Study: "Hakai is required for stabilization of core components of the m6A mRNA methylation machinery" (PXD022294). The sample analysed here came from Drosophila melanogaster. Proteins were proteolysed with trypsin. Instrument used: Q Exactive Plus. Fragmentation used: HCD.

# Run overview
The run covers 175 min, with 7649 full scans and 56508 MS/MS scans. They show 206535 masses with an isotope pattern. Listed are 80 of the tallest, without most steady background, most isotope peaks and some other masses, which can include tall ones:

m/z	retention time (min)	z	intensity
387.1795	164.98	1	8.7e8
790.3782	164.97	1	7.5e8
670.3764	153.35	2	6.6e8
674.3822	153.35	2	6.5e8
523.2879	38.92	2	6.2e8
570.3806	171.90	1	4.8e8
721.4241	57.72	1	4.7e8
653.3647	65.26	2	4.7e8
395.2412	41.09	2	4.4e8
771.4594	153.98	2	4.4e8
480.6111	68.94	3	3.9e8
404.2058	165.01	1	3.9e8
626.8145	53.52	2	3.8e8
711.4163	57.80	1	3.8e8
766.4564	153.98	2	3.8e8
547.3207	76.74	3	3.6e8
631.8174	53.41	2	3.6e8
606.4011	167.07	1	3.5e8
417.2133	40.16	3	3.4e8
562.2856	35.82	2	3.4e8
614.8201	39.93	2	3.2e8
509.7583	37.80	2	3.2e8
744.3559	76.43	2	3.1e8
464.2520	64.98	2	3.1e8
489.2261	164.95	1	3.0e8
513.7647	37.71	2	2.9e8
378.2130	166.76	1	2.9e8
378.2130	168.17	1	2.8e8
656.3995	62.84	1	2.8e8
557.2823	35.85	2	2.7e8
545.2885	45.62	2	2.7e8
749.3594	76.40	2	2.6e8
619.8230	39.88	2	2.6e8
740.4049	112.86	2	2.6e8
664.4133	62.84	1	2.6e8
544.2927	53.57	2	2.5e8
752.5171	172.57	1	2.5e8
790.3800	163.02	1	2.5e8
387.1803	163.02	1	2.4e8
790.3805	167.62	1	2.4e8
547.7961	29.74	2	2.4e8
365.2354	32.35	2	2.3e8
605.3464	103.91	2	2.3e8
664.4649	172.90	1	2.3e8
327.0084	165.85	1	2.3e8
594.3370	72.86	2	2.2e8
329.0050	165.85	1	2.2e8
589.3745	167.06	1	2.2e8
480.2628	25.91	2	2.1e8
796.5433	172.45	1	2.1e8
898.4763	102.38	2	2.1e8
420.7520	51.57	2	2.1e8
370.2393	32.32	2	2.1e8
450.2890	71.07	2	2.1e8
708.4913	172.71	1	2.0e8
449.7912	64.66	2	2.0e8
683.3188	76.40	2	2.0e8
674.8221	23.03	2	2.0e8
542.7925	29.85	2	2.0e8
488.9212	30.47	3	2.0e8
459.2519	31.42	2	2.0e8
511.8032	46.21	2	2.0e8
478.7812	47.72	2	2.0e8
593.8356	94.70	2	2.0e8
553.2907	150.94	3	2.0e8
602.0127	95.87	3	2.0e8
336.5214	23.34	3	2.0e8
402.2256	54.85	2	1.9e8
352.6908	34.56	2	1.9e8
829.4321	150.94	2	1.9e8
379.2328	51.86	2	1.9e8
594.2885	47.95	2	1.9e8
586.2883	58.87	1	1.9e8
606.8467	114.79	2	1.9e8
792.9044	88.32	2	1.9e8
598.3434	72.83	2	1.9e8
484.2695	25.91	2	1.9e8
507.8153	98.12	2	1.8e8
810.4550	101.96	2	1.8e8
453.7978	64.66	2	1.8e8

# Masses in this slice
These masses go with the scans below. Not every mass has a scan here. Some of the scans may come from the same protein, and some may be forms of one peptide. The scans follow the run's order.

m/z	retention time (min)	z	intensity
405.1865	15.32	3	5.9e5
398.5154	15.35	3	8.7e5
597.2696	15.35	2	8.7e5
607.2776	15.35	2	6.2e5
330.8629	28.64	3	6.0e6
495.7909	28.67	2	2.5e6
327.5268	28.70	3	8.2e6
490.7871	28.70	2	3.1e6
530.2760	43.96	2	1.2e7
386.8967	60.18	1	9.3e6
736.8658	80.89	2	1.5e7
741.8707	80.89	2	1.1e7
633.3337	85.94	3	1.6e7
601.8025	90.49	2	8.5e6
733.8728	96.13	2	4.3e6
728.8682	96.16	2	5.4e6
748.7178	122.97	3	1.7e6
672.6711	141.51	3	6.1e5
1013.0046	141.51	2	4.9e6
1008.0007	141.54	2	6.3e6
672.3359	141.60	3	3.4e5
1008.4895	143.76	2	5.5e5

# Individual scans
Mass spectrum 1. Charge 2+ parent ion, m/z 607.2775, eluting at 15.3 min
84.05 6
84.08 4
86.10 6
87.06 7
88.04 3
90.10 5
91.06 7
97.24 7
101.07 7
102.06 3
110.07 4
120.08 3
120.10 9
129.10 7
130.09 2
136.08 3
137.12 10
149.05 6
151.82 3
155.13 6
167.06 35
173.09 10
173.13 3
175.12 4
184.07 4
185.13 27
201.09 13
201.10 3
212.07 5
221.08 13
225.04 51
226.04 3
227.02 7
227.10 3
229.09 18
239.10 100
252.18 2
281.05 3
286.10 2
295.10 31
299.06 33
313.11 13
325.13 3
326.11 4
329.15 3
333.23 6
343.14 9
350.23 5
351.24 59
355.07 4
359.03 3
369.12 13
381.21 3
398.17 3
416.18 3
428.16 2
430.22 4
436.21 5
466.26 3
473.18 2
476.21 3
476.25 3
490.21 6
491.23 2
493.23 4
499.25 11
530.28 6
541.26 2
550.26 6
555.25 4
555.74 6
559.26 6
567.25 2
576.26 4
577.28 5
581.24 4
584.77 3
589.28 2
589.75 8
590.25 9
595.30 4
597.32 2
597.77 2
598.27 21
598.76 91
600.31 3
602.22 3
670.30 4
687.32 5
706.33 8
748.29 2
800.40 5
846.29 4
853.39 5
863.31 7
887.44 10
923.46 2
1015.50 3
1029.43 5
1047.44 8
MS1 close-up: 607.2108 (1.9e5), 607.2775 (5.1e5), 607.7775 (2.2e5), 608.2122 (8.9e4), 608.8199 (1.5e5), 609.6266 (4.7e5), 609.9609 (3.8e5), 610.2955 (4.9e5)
Putative IDs:
1) NNNFEEDR[+10.0083]R[+10.0083] (99%)
Source protein: RNA-binding protein NOB1 (Dmel\CG2972, Q9W2Y4)
Ion assignments: 598.76 is parent-NH3²⁺ | 351.24 is y2 | 185.13 is y1 | 598.27 is parent-H2O²⁺ | 229.09 is b2 | 343.14 is b3 | 863.31 is b7 | 87.06 is a1 | 84.05 is immonium E-H2O | 490.21 is b4 | 550.26 is y8²⁺ | 333.23 is y2-H2O | 1029.43 is b8 | 436.21 is y6²⁺ | 212.07 is b2-NH3 | 595.30 is y4 | 493.23 is y7²⁺ | 846.29 is b7-NH3 | 326.11 is b3-NH3 | 201.10 is a2 | 466.26 is y3 | 120.08 is immonium F | 325.13 is b3-H2O | 102.06 is immonium E | 88.04 is immonium D | 602.22 is b5-NH3 | 541.26 is y8-H2O²⁺ | 748.29 is b6 | 473.18 is b4-NH3

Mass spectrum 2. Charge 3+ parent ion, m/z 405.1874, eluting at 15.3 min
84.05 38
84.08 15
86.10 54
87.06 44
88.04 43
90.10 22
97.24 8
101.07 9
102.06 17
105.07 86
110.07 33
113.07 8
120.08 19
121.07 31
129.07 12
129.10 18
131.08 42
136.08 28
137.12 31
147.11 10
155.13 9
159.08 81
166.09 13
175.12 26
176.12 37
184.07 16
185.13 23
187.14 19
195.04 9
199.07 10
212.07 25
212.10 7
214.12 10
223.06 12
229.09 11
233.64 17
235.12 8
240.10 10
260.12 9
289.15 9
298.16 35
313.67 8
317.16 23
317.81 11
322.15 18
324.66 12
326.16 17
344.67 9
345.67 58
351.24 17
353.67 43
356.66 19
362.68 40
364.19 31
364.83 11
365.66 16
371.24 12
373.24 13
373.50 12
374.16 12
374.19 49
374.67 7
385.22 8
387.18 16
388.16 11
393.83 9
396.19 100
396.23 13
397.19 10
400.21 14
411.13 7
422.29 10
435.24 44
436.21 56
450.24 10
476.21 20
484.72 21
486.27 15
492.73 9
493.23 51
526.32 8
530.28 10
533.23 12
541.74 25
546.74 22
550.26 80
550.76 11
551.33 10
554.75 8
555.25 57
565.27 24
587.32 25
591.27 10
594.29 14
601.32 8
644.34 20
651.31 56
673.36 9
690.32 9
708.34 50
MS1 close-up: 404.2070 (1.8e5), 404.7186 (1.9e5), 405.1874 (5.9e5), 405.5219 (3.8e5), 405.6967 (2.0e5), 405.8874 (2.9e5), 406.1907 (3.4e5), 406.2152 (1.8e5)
Same neutral mass as scan 1, in a different charge state and at about the same time. Recurring here: that scan's b2, y1, y2, y6²⁺ and y7²⁺.
Putative IDs:
1) NNNFEEDR[+10.0083]R[+10.0083] (99%)
Source protein: RNA-binding protein NOB1 (Dmel\CG2972, Q9W2Y4)
Ion assignments: 436.21 is y6²⁺ | 493.23 is y7²⁺ | 87.06 is a1 | 353.67 is y5-H2O²⁺ | 88.04 is immonium D | 362.68 is y5²⁺ | 84.05 is immonium E-H2O | 176.12 is y2²⁺ | 298.16 is y4²⁺ | 212.07 is b2-NH3 | 541.74 is y8-NH3²⁺ | 185.13 is y1 | 484.72 is y7-NH3²⁺ | 120.08 is immonium F | 233.64 is y3²⁺ | 102.06 is immonium E | 351.24 is y2 | 229.09 is b2 | 289.15 is y4-H2O²⁺

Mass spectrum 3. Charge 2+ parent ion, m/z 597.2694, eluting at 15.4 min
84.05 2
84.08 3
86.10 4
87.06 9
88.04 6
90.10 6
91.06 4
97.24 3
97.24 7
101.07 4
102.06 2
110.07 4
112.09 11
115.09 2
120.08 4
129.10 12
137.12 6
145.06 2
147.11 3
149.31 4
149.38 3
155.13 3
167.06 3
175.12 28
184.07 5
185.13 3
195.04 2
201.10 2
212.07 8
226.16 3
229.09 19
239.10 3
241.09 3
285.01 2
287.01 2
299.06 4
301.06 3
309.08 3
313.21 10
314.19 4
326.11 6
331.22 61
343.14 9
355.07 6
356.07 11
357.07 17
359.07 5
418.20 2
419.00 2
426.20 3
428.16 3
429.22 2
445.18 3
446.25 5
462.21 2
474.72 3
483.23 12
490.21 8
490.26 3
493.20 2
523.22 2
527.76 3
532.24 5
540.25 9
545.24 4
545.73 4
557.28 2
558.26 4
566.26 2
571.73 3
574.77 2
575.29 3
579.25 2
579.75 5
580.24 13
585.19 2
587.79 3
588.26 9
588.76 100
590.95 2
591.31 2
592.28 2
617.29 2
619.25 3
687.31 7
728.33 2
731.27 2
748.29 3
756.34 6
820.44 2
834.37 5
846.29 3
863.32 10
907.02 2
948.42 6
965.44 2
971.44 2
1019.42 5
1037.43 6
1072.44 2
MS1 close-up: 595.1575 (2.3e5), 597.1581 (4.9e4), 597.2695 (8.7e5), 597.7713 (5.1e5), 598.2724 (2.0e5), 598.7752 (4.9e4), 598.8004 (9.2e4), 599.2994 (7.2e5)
Relative to scan 2, the neutral mass is about 20.02 Da lighter. The peaks in common include that scan's b2. Moved by the same mass, divided by the ion's charge: scan 2's y2 to 331.22, y6²⁺ to 426.20, y7²⁺ to 483.23.
Putative IDs:
1) NNNFEEDRR (99%)
Source protein: RNA-binding protein NOB1 (Dmel\CG2972, Q9W2Y4)
Ion assignments: 588.76 is parent-NH3²⁺ | 331.22 is y2 | 175.12 is y1 | 229.09 is b2 | 483.23 is y7²⁺ | 112.09 is immonium R-NH3 | 313.21 is y2-H2O | 863.32 is b7 | 588.26 is parent-H2O²⁺ | 540.25 is y8²⁺ | 343.14 is b3 | 87.06 is a1 | 212.07 is b2-NH3 | 490.21 is b4 | 687.31 is y5-NH3 | 948.42 is y7-NH3 | 326.11 is b3-NH3 | 88.04 is immonium D | 1019.42 is b8 | 446.25 is y3 | 834.37 is y6-NH3 | 558.26 is y4-NH3 | 314.19 is y2-NH3 | 120.08 is immonium F | 474.72 is y7-NH3²⁺ | 426.20 is y6²⁺ | 575.29 is y4 | 748.29 is b6 | 846.29 is b7-NH3 | 619.25 is b5 | 557.28 is y4-H2O | 102.06 is immonium E | 201.10 is a2 | 731.27 is b6-NH3 | 84.05 is immonium E-H2O | 429.22 is y3-NH3 | 965.44 is y7 | 462.21 is a4

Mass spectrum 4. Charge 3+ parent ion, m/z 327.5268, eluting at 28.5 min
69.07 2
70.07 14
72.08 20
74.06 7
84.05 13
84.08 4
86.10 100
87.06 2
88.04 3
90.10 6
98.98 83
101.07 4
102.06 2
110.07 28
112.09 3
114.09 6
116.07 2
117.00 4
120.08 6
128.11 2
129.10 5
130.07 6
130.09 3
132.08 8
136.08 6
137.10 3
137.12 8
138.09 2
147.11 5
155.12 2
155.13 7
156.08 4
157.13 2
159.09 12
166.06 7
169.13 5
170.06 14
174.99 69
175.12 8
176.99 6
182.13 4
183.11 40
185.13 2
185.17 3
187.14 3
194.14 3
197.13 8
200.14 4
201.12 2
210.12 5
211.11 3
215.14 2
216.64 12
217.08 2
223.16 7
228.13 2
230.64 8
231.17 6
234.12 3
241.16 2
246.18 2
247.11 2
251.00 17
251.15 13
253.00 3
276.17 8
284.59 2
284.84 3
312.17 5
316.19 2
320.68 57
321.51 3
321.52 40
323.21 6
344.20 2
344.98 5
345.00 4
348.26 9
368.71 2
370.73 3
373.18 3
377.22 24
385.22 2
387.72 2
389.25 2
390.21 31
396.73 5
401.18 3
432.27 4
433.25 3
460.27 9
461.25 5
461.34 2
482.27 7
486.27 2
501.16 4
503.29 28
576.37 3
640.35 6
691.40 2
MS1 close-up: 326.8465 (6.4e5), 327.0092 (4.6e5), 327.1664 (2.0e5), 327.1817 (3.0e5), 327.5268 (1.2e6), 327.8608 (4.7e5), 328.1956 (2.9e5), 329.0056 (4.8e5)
Putative IDs:
1) QVIHINTR (99%)
Source protein: RNA-binding protein NOB1 (Dmel\CG2972, Q9W2Y4)
Ion assignments: 86.10 is immonium L/I | 320.68 is y5²⁺ | 321.52 is parent-H2O³⁺ | 390.21 is y3 | 503.29 is y4 | 110.07 is immonium H | 377.22 is y6²⁺ | 72.08 is immonium V | 84.05 is immonium Q-NH3 | 251.15 is int IH | 460.27 is b4-H2O | 175.12 is y1 | 230.64 is b4-H2O²⁺ | 276.17 is y2 | 223.16 is int IH-CO | 74.06 is immonium T | 323.21 is b3-H2O | 640.35 is y5 | 461.25 is b4-NH3 | 210.12 is b2-H2O | 312.17 is y5-NH3²⁺ | 101.07 is a1 | 200.14 is a2 | 373.18 is y3-NH3 | 211.11 is b2-NH3 | 112.09 is immonium R-NH3 | 284.84 is y7³⁺ | 368.71 is y6-NH3²⁺ | 344.20 is b6-H2O²⁺ | 486.27 is y4-NH3 | 87.06 is immonium N | 228.13 is b2

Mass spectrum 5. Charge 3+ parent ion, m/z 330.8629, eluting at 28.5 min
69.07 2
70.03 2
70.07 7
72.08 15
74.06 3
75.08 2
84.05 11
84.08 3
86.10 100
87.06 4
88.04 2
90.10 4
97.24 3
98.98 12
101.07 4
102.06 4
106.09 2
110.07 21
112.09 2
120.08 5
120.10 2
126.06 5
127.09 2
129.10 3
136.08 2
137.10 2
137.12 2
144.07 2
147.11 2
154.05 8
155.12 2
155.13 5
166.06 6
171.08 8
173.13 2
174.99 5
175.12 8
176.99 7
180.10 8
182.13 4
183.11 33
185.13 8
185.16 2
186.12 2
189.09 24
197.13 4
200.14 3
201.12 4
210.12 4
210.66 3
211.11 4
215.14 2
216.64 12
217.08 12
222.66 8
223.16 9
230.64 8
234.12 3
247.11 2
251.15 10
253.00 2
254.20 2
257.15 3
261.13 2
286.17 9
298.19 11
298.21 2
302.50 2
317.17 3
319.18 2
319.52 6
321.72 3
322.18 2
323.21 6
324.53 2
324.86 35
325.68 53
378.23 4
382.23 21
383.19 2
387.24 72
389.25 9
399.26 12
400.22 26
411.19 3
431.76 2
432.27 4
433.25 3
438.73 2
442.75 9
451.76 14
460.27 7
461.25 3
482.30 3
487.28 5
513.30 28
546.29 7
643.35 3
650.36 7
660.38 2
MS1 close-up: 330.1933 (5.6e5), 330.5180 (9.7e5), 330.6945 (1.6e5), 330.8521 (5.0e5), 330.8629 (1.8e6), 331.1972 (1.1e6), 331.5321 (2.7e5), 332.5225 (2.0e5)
Against scan 4, this peptide measures about 10.01 Da heavier. Moved by the same mass: scan 4's y1 to 185.13, y2 to 286.17, y3 to 400.22, y4 to 513.30, y5 to 650.36.
Putative IDs:
1) QVIHINTR[+10.0083] (99%)
Source protein: RNA-binding protein NOB1 (Dmel\CG2972, Q9W2Y4)
Ion assignments: 86.10 is immonium L/I | 325.68 is y5²⁺ | 324.86 is parent-H2O³⁺ | 513.30 is y4 | 400.22 is y3 | 110.07 is immonium H | 382.23 is y6²⁺ | 72.08 is immonium V | 84.05 is immonium Q-NH3 | 251.15 is int IH | 223.16 is int IH-CO | 286.17 is y2 | 230.64 is b4-H2O²⁺ | 185.13 is y1 | 460.27 is b4-H2O | 650.36 is y5 | 323.21 is b3-H2O | 101.07 is a1 | 87.06 is immonium N | 211.11 is b2-NH3 | 210.12 is b2-H2O | 200.14 is a2 | 257.15 is y4²⁺ | 317.17 is y5-NH3²⁺ | 74.06 is immonium T | 383.19 is y3-NH3 | 431.76 is y7²⁺

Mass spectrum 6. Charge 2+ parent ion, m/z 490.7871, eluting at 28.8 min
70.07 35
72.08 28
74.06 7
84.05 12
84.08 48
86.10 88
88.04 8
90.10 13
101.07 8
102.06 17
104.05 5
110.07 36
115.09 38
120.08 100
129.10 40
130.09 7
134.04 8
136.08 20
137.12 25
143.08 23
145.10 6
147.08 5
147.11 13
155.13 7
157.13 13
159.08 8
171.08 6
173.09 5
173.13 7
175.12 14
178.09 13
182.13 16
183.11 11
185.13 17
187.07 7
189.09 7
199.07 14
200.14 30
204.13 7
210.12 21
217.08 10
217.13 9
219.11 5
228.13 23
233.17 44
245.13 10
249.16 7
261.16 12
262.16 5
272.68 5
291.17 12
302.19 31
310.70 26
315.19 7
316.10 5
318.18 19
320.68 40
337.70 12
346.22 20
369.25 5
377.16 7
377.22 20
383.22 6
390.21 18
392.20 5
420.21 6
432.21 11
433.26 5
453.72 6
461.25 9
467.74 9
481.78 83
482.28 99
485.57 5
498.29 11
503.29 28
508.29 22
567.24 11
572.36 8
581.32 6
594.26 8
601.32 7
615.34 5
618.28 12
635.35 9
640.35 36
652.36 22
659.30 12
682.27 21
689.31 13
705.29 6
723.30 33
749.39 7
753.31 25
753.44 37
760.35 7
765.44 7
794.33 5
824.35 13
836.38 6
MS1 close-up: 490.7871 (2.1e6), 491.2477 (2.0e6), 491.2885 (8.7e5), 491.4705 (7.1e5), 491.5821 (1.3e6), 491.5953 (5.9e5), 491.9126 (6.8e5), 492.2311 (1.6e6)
The same neutral mass as scan 4, at another charge and at about the same time. Shared peaks include scan 4's b2, y1, y3, y4, y5, y5²⁺ and y6²⁺.
Putative IDs:
1) QVIHINTR (90%)
Source protein: RNA-binding protein NOB1 (Dmel\CG2972, Q9W2Y4)
Ion assignments: 482.28 is parent-NH3²⁺ | 86.10 is immonium L/I | 481.78 is parent-H2O²⁺ | 320.68 is y5²⁺ | 753.44 is y6 | 110.07 is immonium H | 640.35 is y5 | 200.14 is a2 | 72.08 is immonium V | 503.29 is y4 | 228.13 is b2 | 210.12 is b2-H2O | 377.22 is y6²⁺ | 390.21 is y3 | 175.12 is y1 | 84.05 is immonium Q-NH3 | 461.25 is b4-NH3 | 101.07 is a1 | 74.06 is immonium T
Probable second peptide in the scan: KKPFFAADM[+15.9949]ESGK, charge 3, m/z 491.25; its peaks: 147.11 is y1 | 204.13 is y2 | 291.17 is y3 | 420.21 is y4 | 567.24 is y5 | 682.27 is y6 | 753.31 is y7 | 824.35 is y8

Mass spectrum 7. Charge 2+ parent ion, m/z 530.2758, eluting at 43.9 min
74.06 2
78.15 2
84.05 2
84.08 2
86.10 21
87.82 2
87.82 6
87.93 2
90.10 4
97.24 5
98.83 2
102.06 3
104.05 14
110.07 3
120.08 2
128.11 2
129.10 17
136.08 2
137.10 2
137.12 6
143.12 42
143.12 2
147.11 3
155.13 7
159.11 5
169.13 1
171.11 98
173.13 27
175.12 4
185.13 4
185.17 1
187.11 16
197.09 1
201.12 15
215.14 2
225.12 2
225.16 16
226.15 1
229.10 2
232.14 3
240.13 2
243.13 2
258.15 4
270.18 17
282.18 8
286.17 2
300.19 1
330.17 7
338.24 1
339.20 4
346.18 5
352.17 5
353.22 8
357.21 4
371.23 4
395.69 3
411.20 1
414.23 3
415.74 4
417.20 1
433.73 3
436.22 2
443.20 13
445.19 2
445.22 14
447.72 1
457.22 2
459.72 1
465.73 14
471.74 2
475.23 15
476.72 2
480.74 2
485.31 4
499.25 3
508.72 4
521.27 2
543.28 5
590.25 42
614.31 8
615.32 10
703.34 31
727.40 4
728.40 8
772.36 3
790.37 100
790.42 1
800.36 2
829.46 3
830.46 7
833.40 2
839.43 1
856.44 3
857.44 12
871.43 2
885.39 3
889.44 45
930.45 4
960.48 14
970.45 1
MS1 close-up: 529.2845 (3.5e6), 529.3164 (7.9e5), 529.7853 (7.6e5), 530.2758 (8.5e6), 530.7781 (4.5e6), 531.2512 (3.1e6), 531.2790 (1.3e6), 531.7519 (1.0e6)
Putative IDs:
1) VAVSLDENGR (99%)
Source protein: RNA-binding protein NOB1 (Dmel\CG2972, Q9W2Y4)
Ion assignments: 790.37 is y7 | 171.11 is b2 | 889.44 is y8 | 143.12 is a2 | 590.25 is y5 | 703.34 is y6 | 173.13 is int SL-CO | 86.10 is immonium L/I | 270.18 is b3 | 187.11 is int VS | 201.12 is int SL | 475.23 is y4 | 445.22 is y8²⁺ | 960.48 is y9 | 282.18 is int VSL-H2O | 159.11 is int VS-CO | 346.18 is y3 | 352.17 is y6²⁺ | 357.21 is b4 | 258.15 is int AVS | 339.20 is b4-H2O | 175.12 is y1 | 371.23 is int AVSL | 772.36 is y7-H2O | 102.06 is immonium E | 232.14 is y2 | 395.69 is y7²⁺ | 84.05 is immonium E-H2O | 521.27 is parent-H2O²⁺ | 436.22 is y8-H2O²⁺ | 240.13 is int AVS-H2O | 871.43 is y8-H2O | 457.22 is y4-H2O | 445.19 is int SLDE | 471.74 is y9-H2O²⁺ | 480.74 is y9²⁺ | 300.19 is int VSL

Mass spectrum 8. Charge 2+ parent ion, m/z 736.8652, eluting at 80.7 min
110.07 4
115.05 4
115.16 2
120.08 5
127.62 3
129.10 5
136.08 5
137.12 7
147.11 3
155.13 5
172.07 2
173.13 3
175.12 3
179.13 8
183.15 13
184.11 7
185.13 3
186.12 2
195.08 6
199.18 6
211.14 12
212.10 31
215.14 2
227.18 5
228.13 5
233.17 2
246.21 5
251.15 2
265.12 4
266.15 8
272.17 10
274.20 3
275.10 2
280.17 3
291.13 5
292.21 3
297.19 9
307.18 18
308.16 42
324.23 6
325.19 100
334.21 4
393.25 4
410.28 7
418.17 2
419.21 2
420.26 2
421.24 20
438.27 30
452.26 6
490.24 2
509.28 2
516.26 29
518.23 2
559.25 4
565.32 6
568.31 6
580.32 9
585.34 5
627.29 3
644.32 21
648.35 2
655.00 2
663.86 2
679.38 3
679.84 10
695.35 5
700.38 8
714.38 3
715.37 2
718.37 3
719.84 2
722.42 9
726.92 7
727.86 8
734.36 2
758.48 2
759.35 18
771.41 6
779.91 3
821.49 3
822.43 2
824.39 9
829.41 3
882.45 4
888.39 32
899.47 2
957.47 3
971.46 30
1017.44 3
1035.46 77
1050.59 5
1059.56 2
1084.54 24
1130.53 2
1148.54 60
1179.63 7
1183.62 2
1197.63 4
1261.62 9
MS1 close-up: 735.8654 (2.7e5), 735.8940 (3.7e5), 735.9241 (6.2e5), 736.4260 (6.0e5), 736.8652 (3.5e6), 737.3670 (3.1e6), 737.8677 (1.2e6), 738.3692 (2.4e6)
Putative IDs:
1) NPILFEDQPM[+15.9949]PR (99%)
Source protein: RNA-binding protein NOB1 (Dmel\CG2972, Q9W2Y4)
Ion assignments: 325.19 is b3 | 1035.46 is y8 | 1148.54 is y9 | 308.16 is b3-NH3 | 888.39 is y7 | 212.10 is b2 | 971.46 is y8-CH4SO | 438.27 is b4 | 516.26 is y4 | 1084.54 is y9-CH4SO | 644.32 is y5 | 421.24 is b4-NH3 | 759.35 is y6 | 307.18 is b3-H2O | 183.15 is int PI-CO | 211.14 is int PI | 679.84 is y11²⁺ | 272.17 is y2 | 297.19 is a3 | 824.39 is y7-CH4SO | 1261.62 is y10 | 580.32 is y5-CH4SO | 727.86 is parent-H2O²⁺ | 184.11 is a2 | 410.28 is a4 | 568.31 is b5-NH3 | 324.23 is int PIL | 452.26 is y4-CH4SO | 199.18 is int IL-CO | 195.08 is b2-NH3 | 585.34 is b5 | 227.18 is int IL | 120.08 is immonium F | 695.35 is y6-CH4SO | 1197.63 is y10-CH4SO | 1017.44 is y8-H2O | 829.41 is b7 | 175.12 is y1 | 714.38 is b6 | 957.47 is b8 | 627.29 is y5-NH3 | 420.26 is b4-H2O | 715.37 is int PILFED | 419.21 is y3 | 518.23 is y8²⁺ | 1130.53 is y9-H2O

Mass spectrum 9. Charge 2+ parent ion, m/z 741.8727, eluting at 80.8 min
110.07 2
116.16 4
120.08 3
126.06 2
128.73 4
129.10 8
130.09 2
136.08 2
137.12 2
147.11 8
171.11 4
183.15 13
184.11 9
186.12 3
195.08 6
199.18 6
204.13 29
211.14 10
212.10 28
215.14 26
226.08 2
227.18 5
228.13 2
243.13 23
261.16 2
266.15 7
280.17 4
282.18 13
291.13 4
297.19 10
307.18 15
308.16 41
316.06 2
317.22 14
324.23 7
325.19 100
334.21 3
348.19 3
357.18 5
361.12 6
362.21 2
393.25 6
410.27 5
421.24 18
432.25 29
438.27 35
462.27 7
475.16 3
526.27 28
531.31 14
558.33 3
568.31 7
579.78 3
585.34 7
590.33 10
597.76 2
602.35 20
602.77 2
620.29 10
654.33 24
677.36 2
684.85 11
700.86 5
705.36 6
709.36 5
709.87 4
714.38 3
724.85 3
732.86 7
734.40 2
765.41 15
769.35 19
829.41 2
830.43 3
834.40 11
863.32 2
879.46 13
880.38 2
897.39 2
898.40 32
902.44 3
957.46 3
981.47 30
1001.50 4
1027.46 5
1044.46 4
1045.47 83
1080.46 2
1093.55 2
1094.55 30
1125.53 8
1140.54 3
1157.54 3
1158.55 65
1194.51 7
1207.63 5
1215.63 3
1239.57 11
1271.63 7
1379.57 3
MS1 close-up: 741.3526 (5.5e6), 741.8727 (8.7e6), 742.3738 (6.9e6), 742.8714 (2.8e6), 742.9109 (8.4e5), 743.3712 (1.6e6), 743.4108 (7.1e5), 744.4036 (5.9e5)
Against scan 8, this peptide measures about 10.02 Da heavier. Shared peaks include scan 8's b2, b3, b4, b5, b6, b7 and b8. Moved by the same mass: scan 8's y2 to 282.18, y4 to 526.27, y5 to 654.33, y6 to 769.35, y7 to 898.40.
Putative IDs:
1) NPILFEDQPM[+15.9949]PR[+10.0083] (99%)
Source protein: RNA-binding protein NOB1 (Dmel\CG2972, Q9W2Y4)
Ion assignments: 325.19 is b3 | 1045.47 is y8 | 1158.55 is y9 | 308.16 is b3-NH3 | 438.27 is b4 | 898.40 is y7 | 1094.55 is y9-CH4SO | 981.47 is y8-CH4SO | 212.10 is b2 | 526.27 is y4 | 654.33 is y5 | 769.35 is y6 | 421.24 is b4-NH3 | 307.18 is b3-H2O | 282.18 is y2 | 183.15 is int PI-CO | 834.40 is y7-CH4SO | 684.85 is y11²⁺ | 211.14 is int PI | 297.19 is a3 | 590.33 is y5-CH4SO | 184.11 is a2 | 1271.63 is y10 | 585.34 is b5 | 568.31 is b5-NH3 | 732.86 is parent-H2O²⁺ | 462.27 is y4-CH4SO | 324.23 is int PIL | 199.18 is int IL-CO | 195.08 is b2-NH3 | 705.36 is y6-CH4SO | 227.18 is int IL | 1207.63 is y10-CH4SO | 1027.46 is y8-H2O | 410.27 is a4 | 709.87 is parent-CH4SO²⁺ | 1140.54 is y9-H2O | 120.08 is immonium F | 957.46 is b8 | 579.78 is y9²⁺ | 714.38 is b6 | 880.38 is y7-H2O | 261.16 is int LF | 829.41 is b7

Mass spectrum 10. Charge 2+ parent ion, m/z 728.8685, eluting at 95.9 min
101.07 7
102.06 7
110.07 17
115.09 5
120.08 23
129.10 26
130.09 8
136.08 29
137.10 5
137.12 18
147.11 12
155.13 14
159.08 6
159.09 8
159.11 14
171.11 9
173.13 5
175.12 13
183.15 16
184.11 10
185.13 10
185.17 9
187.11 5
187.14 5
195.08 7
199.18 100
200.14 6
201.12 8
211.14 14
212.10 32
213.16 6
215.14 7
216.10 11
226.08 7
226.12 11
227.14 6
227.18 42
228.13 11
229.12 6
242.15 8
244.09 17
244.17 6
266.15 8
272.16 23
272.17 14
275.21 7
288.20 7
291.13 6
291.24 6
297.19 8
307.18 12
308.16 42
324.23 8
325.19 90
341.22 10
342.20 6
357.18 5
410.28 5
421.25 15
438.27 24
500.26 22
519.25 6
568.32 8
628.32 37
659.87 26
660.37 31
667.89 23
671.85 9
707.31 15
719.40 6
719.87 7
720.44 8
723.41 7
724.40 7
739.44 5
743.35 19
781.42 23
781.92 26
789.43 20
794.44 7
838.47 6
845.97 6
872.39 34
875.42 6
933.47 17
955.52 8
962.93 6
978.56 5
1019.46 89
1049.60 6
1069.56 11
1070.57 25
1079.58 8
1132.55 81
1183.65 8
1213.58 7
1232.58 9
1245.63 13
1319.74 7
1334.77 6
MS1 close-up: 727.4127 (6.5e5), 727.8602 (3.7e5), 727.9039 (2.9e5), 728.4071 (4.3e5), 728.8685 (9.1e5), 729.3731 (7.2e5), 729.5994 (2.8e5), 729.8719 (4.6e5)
Compared with scan 8, the neutral mass is about 15.99 Da lighter. The peaks in common include scan 8's b2, b3, b4, y1 and y2. Shifted by that mass: scan 8's y4 to 500.26, y5 to 628.32, y6 to 743.35, y7 to 872.39, y8 to 1019.46.
Putative IDs:
1) NPILFEDQPMPR (99%)
Source protein: RNA-binding protein NOB1 (Dmel\CG2972, Q9W2Y4)
Ion assignments: 325.19 is b3 | 1019.46 is y8 | 1132.55 is y9 | 308.16 is b3-NH3 | 628.32 is y5 | 872.39 is y7 | 212.10 is b2 | 438.27 is b4 | 120.08 is immonium F | 500.26 is y4 | 743.35 is y6 | 421.25 is b4-NH3 | 272.17 is y2 | 175.12 is y1 | 1245.63 is y10 | 307.18 is b3-H2O | 184.11 is a2 | 671.85 is y11²⁺ | 324.23 is int PIL | 297.19 is a3 | 568.32 is b5-NH3 | 195.08 is b2-NH3 | 102.06 is immonium E | 719.87 is parent-H2O²⁺ | 101.07 is immonium Q | 410.28 is a4

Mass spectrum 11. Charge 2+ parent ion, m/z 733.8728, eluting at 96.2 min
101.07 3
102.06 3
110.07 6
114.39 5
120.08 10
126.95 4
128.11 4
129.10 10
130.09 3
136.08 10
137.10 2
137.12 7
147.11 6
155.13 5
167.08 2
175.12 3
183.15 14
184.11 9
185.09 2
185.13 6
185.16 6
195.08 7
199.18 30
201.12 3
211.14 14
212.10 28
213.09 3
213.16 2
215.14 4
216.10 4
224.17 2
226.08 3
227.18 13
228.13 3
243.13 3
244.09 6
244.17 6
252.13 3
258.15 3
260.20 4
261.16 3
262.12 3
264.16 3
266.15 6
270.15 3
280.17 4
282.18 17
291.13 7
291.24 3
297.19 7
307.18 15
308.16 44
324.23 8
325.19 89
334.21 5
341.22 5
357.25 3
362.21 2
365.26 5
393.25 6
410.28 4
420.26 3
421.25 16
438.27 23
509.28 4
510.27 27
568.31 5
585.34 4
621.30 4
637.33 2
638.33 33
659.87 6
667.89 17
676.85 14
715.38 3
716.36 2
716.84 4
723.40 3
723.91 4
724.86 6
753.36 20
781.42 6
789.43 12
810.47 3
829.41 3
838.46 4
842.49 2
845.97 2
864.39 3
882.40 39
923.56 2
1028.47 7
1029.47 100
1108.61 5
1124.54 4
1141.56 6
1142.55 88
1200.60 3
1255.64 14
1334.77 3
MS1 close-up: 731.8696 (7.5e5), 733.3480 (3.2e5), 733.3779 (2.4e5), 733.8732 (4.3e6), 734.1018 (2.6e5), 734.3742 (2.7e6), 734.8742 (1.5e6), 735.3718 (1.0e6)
Against scan 10, this peptide measures about 10.01 Da heavier. Recurring here: that scan's b2, b3 and b4. Shifted by that mass: that scan's y1 to 185.13, y2 to 282.18, y4 to 510.27, y5 to 638.33, y6 to 753.36.
Putative IDs:
1) NPILFEDQPMPR[+10.0083] (99%)
Source protein: RNA-binding protein NOB1 (Dmel\CG2972, Q9W2Y4)
Ion assignments: 1029.47 is y8 | 325.19 is b3 | 1142.55 is y9 | 308.16 is b3-NH3 | 882.40 is y7 | 638.33 is y5 | 199.18 is int IL-CO | 212.10 is b2 | 510.27 is y4 | 438.27 is b4 | 753.36 is y6 | 282.18 is y2 | 421.25 is b4-NH3 | 307.18 is b3-H2O | 676.85 is y11²⁺ | 1255.64 is y10 | 183.15 is int PI-CO | 211.14 is int PI | 227.18 is int IL | 120.08 is immonium F | 184.11 is a2 | 324.23 is int PIL | 297.19 is a3 | 195.08 is b2-NH3 | 185.13 is y1 | 244.09 is int DQ | 724.86 is parent-H2O²⁺ | 568.31 is b5-NH3 | 621.30 is y5-NH3 | 1124.54 is y9-H2O | 410.28 is a4 | 585.34 is b5 | 216.10 is int DQ-CO | 829.41 is b7 | 864.39 is y7-H2O | 420.26 is b4-H2O | 261.16 is int LF | 102.06 is immonium E | 101.07 is immonium Q

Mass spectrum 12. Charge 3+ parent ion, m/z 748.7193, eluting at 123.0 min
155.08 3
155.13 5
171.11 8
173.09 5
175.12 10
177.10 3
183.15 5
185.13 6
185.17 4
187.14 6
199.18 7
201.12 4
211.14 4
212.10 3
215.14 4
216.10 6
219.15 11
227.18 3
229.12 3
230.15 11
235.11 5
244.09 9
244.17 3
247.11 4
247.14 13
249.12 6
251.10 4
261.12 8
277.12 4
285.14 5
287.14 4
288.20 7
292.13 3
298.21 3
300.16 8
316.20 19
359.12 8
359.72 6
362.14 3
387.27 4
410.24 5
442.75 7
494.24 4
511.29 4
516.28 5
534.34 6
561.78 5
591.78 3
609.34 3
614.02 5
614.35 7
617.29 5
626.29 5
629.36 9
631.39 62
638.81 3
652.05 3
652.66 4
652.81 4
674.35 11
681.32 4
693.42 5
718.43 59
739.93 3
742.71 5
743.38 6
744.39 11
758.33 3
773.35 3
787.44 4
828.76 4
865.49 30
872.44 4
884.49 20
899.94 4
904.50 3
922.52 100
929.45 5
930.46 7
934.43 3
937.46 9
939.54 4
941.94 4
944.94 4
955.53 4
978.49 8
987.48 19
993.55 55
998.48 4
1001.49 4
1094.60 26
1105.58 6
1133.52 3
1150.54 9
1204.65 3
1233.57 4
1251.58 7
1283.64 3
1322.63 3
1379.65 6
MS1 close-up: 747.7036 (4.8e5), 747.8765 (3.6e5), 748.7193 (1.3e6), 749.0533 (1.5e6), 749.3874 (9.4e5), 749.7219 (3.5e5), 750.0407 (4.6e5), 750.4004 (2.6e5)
Putative IDs:
1) TKTNALDQDYTAGFSPFVLR (99%)
Source protein: RNA-binding protein NOB1 (Dmel\CG2972, Q9W2Y4)
Ion assignments: 922.52 is y8 | 631.39 is y5 | 718.43 is y6 | 993.55 is y9 | 865.49 is y7 | 1094.60 is y10 | 987.48 is b9 | 316.20 is y5²⁺ | 247.14 is int FV | 219.15 is int FV-CO | 230.15 is b2 | 744.39 is b7 | 175.12 is y1 | 244.09 is int DQ | 1150.54 is b10 | 629.36 is b6 | 300.16 is int ALD | 359.12 is int DQD | 1251.58 is b11 | 288.20 is y2 | 185.13 is int AL | 216.10 is int TN | 534.34 is y4 | 1379.65 is b13 | 359.72 is y6²⁺ | 617.29 is b11-H2O²⁺ | 516.28 is b5 | 626.29 is b11²⁺ | 173.09 is int TA | 929.45 is b17²⁺ | 742.71 is parent-H2O³⁺ | 235.11 is int FS | 1233.57 is b11-H2O | 681.32 is b13-H2O²⁺ | 287.14 is int TNA | 387.27 is y3 | 494.24 is b9²⁺ | 201.12 is int LD-CO | 652.81 is b12-H2O²⁺ | 229.12 is int LD | 1322.63 is b12 | 292.13 is int GFS | 904.50 is y8-H2O | 1133.52 is b10-NH3 | 155.08 is int TA-H2O

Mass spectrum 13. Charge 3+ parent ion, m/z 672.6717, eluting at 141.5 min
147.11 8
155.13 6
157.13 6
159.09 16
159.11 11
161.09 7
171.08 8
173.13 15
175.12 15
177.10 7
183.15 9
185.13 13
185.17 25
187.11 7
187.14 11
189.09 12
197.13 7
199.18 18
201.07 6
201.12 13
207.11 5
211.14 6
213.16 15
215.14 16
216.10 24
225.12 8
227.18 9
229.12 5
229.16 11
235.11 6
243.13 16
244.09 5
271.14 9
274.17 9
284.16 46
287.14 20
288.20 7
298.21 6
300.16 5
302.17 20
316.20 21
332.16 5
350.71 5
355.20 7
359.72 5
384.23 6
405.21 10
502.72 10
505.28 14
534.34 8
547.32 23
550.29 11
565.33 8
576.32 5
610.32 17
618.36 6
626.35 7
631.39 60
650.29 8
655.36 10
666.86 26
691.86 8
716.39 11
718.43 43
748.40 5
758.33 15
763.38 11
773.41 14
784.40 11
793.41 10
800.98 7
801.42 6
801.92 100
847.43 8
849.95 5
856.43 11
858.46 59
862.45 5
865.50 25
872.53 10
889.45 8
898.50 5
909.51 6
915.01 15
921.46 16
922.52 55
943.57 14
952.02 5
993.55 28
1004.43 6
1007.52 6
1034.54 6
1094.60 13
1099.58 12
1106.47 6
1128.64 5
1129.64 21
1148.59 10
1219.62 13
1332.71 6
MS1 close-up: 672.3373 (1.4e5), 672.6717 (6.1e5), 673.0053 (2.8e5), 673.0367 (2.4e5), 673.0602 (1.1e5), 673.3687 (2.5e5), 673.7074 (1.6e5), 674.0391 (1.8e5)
Putative IDs:
1) TNALDQDYTAGFSPFVLR isolated at M+1 (99%)
Source protein: RNA-binding protein NOB1 (Dmel\CG2972, Q9W2Y4)
Ion assignments: 631.39 is y5 | 922.52 is y8 | 718.43 is y6 | 993.55 is y9 | 865.50 is y7 | 216.10 is b2 | 316.20 is y5²⁺ | 287.14 is b3 | 175.12 is y1 | 758.33 is b7 | 1094.60 is y10 | 534.34 is y4 | 288.20 is y2 | 1004.43 is b9-H2O | 350.71 is y6-H2O²⁺ | 332.16 is int FSP | 359.72 is y6²⁺ | 300.16 is int ALD

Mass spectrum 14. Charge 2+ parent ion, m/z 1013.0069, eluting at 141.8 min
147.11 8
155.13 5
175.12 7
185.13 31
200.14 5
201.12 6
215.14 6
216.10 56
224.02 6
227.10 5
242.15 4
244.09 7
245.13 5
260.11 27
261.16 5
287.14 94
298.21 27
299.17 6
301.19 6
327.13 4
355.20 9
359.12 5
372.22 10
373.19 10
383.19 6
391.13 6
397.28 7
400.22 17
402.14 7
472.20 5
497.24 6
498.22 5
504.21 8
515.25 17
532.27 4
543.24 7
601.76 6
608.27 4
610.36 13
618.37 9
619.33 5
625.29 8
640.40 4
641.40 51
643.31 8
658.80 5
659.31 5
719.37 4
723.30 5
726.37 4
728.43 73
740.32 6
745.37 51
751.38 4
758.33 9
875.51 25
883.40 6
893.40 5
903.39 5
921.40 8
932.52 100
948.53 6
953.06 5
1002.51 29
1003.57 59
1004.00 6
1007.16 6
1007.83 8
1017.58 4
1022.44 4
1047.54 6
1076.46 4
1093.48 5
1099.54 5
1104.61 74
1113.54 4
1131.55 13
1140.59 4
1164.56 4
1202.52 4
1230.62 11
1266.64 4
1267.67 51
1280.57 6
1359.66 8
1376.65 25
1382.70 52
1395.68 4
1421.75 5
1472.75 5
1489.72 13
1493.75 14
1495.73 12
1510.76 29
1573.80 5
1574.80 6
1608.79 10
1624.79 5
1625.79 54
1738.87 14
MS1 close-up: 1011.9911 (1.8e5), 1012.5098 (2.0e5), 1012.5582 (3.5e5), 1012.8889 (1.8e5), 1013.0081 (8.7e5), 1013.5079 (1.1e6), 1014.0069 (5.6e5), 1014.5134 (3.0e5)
Putative IDs:
1) TNALDQDYTAGFSPFVLR[+10.0083] (99%)
Source protein: RNA-binding protein NOB1 (Dmel\CG2972, Q9W2Y4)
Ion assignments: 932.52 is y8 | 287.14 is b3 | 1104.61 is y10 | 728.43 is y6 | 1003.57 is y9 | 216.10 is b2 | 1625.79 is y14 | 1382.70 is y12 | 641.40 is y5 | 1267.67 is y11 | 185.13 is y1 | 1510.76 is y13 | 298.21 is y2 | 875.51 is y7 | 515.25 is b5 | 400.22 is b4 | 1738.87 is y15 | 1493.75 is y13-NH3 | 372.22 is a4 | 758.33 is b7 | 643.31 is b6 | 921.40 is b8 | 625.29 is b6-H2O | 397.28 is y3 | 244.09 is int DQ | 1004.00 is parent-H2O²⁺ | 299.17 is int NAL | 383.19 is b4-NH3 | 497.24 is b5-H2O | 740.32 is b7-H2O | 359.12 is int DQD | 893.40 is a8 | 472.20 is int LDQD | 245.13 is int PF | 903.39 is b8-H2O | 1093.48 is b10 | 498.22 is b5-NH3 | 1022.44 is b9 | 1076.46 is b10-NH3

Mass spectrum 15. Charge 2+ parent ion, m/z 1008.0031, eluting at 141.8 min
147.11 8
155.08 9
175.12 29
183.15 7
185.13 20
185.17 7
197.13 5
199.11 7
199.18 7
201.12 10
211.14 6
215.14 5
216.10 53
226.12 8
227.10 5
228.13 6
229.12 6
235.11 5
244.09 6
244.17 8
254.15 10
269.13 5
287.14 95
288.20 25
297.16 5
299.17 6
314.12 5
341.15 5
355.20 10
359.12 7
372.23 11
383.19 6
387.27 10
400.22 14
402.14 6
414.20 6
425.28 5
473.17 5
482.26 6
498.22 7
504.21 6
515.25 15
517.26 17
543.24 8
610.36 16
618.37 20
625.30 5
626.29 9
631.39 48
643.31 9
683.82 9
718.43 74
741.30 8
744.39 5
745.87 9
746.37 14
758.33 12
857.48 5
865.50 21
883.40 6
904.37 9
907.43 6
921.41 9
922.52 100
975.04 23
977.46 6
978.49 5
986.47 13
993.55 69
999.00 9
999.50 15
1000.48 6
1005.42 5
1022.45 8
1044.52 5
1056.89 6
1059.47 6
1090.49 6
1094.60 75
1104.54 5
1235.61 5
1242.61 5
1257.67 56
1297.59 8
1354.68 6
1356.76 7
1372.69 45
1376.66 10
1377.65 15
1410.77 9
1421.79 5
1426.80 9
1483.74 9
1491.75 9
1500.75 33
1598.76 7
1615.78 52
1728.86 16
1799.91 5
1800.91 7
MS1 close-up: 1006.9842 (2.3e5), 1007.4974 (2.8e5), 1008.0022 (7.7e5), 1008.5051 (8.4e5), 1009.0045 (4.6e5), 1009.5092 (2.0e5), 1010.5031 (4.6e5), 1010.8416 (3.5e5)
Compared with scan 14, this peptide measures about 10.01 Da lighter. The peaks in common include that scan's b2, b3, b4, b5, b6, b7 and b9. Shifted by that mass: scan 14's y1 to 175.12, y2 to 288.20, y3 to 387.27, y5 to 631.39, y6 to 718.43.
Putative IDs:
1) TNALDQDYTAGFSPFVLR (99%)
Source protein: RNA-binding protein NOB1 (Dmel\CG2972, Q9W2Y4)
Ion assignments: 922.52 is y8 | 287.14 is b3 | 1094.60 is y10 | 718.43 is y6 | 993.55 is y9 | 1257.67 is y11 | 216.10 is b2 | 1615.78 is y14 | 631.39 is y5 | 1372.69 is y12 | 1500.75 is y13 | 175.12 is y1 | 288.20 is y2 | 865.50 is y7 | 185.13 is int AL | 1728.86 is y15 | 515.25 is b5 | 999.50 is parent-NH3²⁺ | 400.22 is b4 | 758.33 is b7 | 372.23 is a4 | 387.27 is y3 | 201.12 is int LD-CO | 643.31 is b6 | 904.37 is b8-NH3 | 1022.45 is b9 | 741.30 is b7-NH3 | 1800.91 is y16+i | 498.22 is b5-NH3 | 1598.76 is y14-NH3 | 359.12 is int DQD | 244.09 is int DQ | 229.12 is int LD | 414.20 is int NALD | 383.19 is b4-NH3 | 299.17 is int NAL | 1354.68 is y12-H2O | 235.11 is int FS | 1799.91 is y16 | 625.30 is b6-H2O | 1005.42 is b9-NH3 | 269.13 is b3-H2O

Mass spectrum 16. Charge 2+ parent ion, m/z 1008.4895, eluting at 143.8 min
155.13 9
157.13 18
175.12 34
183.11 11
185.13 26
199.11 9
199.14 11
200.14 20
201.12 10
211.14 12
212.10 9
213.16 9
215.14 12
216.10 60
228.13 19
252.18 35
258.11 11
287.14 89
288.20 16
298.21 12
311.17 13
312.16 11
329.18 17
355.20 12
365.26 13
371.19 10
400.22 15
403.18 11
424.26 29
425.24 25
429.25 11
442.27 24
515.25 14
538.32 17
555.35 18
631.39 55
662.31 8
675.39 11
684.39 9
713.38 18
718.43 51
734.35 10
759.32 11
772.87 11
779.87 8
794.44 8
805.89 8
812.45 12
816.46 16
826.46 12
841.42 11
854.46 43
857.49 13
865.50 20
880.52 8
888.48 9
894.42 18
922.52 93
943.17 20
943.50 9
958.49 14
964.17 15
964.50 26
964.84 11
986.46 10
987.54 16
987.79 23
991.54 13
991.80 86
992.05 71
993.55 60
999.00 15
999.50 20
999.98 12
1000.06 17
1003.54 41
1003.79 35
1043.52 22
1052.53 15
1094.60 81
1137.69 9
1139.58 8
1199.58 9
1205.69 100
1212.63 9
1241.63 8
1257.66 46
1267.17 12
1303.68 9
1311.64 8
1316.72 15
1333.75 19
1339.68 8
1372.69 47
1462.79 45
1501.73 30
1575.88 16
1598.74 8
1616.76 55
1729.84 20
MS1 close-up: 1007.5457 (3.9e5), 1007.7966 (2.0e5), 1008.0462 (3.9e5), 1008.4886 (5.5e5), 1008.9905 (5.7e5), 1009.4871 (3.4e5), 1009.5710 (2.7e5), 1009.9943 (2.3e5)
Relative to scan 15, this peptide measures about 0.97 Da heavier. Shared peaks include scan 15's y5, y6, y7, y8, y9, y10, y11 and y12. Shifted by that mass: that scan's b7 to 759.32, y13 to 1501.73, y14 to 1616.76, y15 to 1729.84.
Putative IDs:
1) TNALDQ[+0.9840]DYTAGFSPFVLR (99%)
Source protein: RNA-binding protein NOB1 (Dmel\CG2972, Q9W2Y4)
Ion assignments: 922.52 is y8 | 287.14 is b3 | 1094.60 is y10 | 993.55 is y9 | 216.10 is b2 | 1616.76 is y14 | 631.39 is y5 | 718.43 is y6 | 1372.69 is y12 | 1257.66 is y11 | 175.12 is y1 | 1501.73 is y13 | 865.50 is y7 | 1729.84 is y15 | 288.20 is y2 | 400.22 is b4 | 515.25 is b5 | 999.98 is parent-NH3²⁺ | 759.32 is b7 | 1598.74 is y14-H2O

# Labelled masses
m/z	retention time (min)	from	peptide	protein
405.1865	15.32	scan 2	NNNFEEDR[+10.0083]R[+10.0083]	RNA-binding protein NOB1 (Q9W2Y4)
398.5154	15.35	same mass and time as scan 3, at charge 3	NNNFEEDRR	RNA-binding protein NOB1 (Q9W2Y4)
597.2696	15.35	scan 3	NNNFEEDRR	RNA-binding protein NOB1 (Q9W2Y4)
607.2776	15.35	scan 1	NNNFEEDR[+10.0083]R[+10.0083]	RNA-binding protein NOB1 (Q9W2Y4)
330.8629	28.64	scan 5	QVIHINTR[+10.0083]	RNA-binding protein NOB1 (Q9W2Y4)
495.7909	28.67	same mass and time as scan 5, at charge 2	QVIHINTR[+10.0083]	RNA-binding protein NOB1 (Q9W2Y4)
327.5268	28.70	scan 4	QVIHINTR	RNA-binding protein NOB1 (Q9W2Y4)
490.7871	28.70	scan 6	QVIHINTR	RNA-binding protein NOB1 (Q9W2Y4)
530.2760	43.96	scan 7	VAVSLDENGR	RNA-binding protein NOB1 (Q9W2Y4)
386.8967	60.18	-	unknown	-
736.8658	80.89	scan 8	NPILFEDQPM[+15.9949]PR	RNA-binding protein NOB1 (Q9W2Y4)
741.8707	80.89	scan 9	NPILFEDQPM[+15.9949]PR[+10.0083]	RNA-binding protein NOB1 (Q9W2Y4)
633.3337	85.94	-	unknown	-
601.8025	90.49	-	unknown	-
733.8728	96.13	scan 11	NPILFEDQPMPR[+10.0083]	RNA-binding protein NOB1 (Q9W2Y4)
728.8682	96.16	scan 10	NPILFEDQPMPR	RNA-binding protein NOB1 (Q9W2Y4)
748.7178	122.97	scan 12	TKTNALDQDYTAGFSPFVLR	RNA-binding protein NOB1 (Q9W2Y4)
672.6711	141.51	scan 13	TNALDQDYTAGFSPFVLR isolated at M+1	RNA-binding protein NOB1 (Q9W2Y4)
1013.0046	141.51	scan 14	TNALDQDYTAGFSPFVLR[+10.0083]	RNA-binding protein NOB1 (Q9W2Y4)
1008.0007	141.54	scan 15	TNALDQDYTAGFSPFVLR	RNA-binding protein NOB1 (Q9W2Y4)
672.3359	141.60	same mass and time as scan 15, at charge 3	TNALDQDYTAGFSPFVLR	RNA-binding protein NOB1 (Q9W2Y4)
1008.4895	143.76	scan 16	TNALDQ[+0.9840]DYTAGFSPFVLR	RNA-binding protein NOB1 (Q9W2Y4)

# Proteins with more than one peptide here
- Scans 1, 2, 3, 4, 5, 6, 7, 8, 9, 10, 11, 12, 13, 14, 15 and 16: 6 peptides of RNA-binding protein NOB1 (Dmel\CG2972, Q9W2Y4). These scans cover residues 355-372, 395-406, 415-434 and 455-463 of its 472 residues.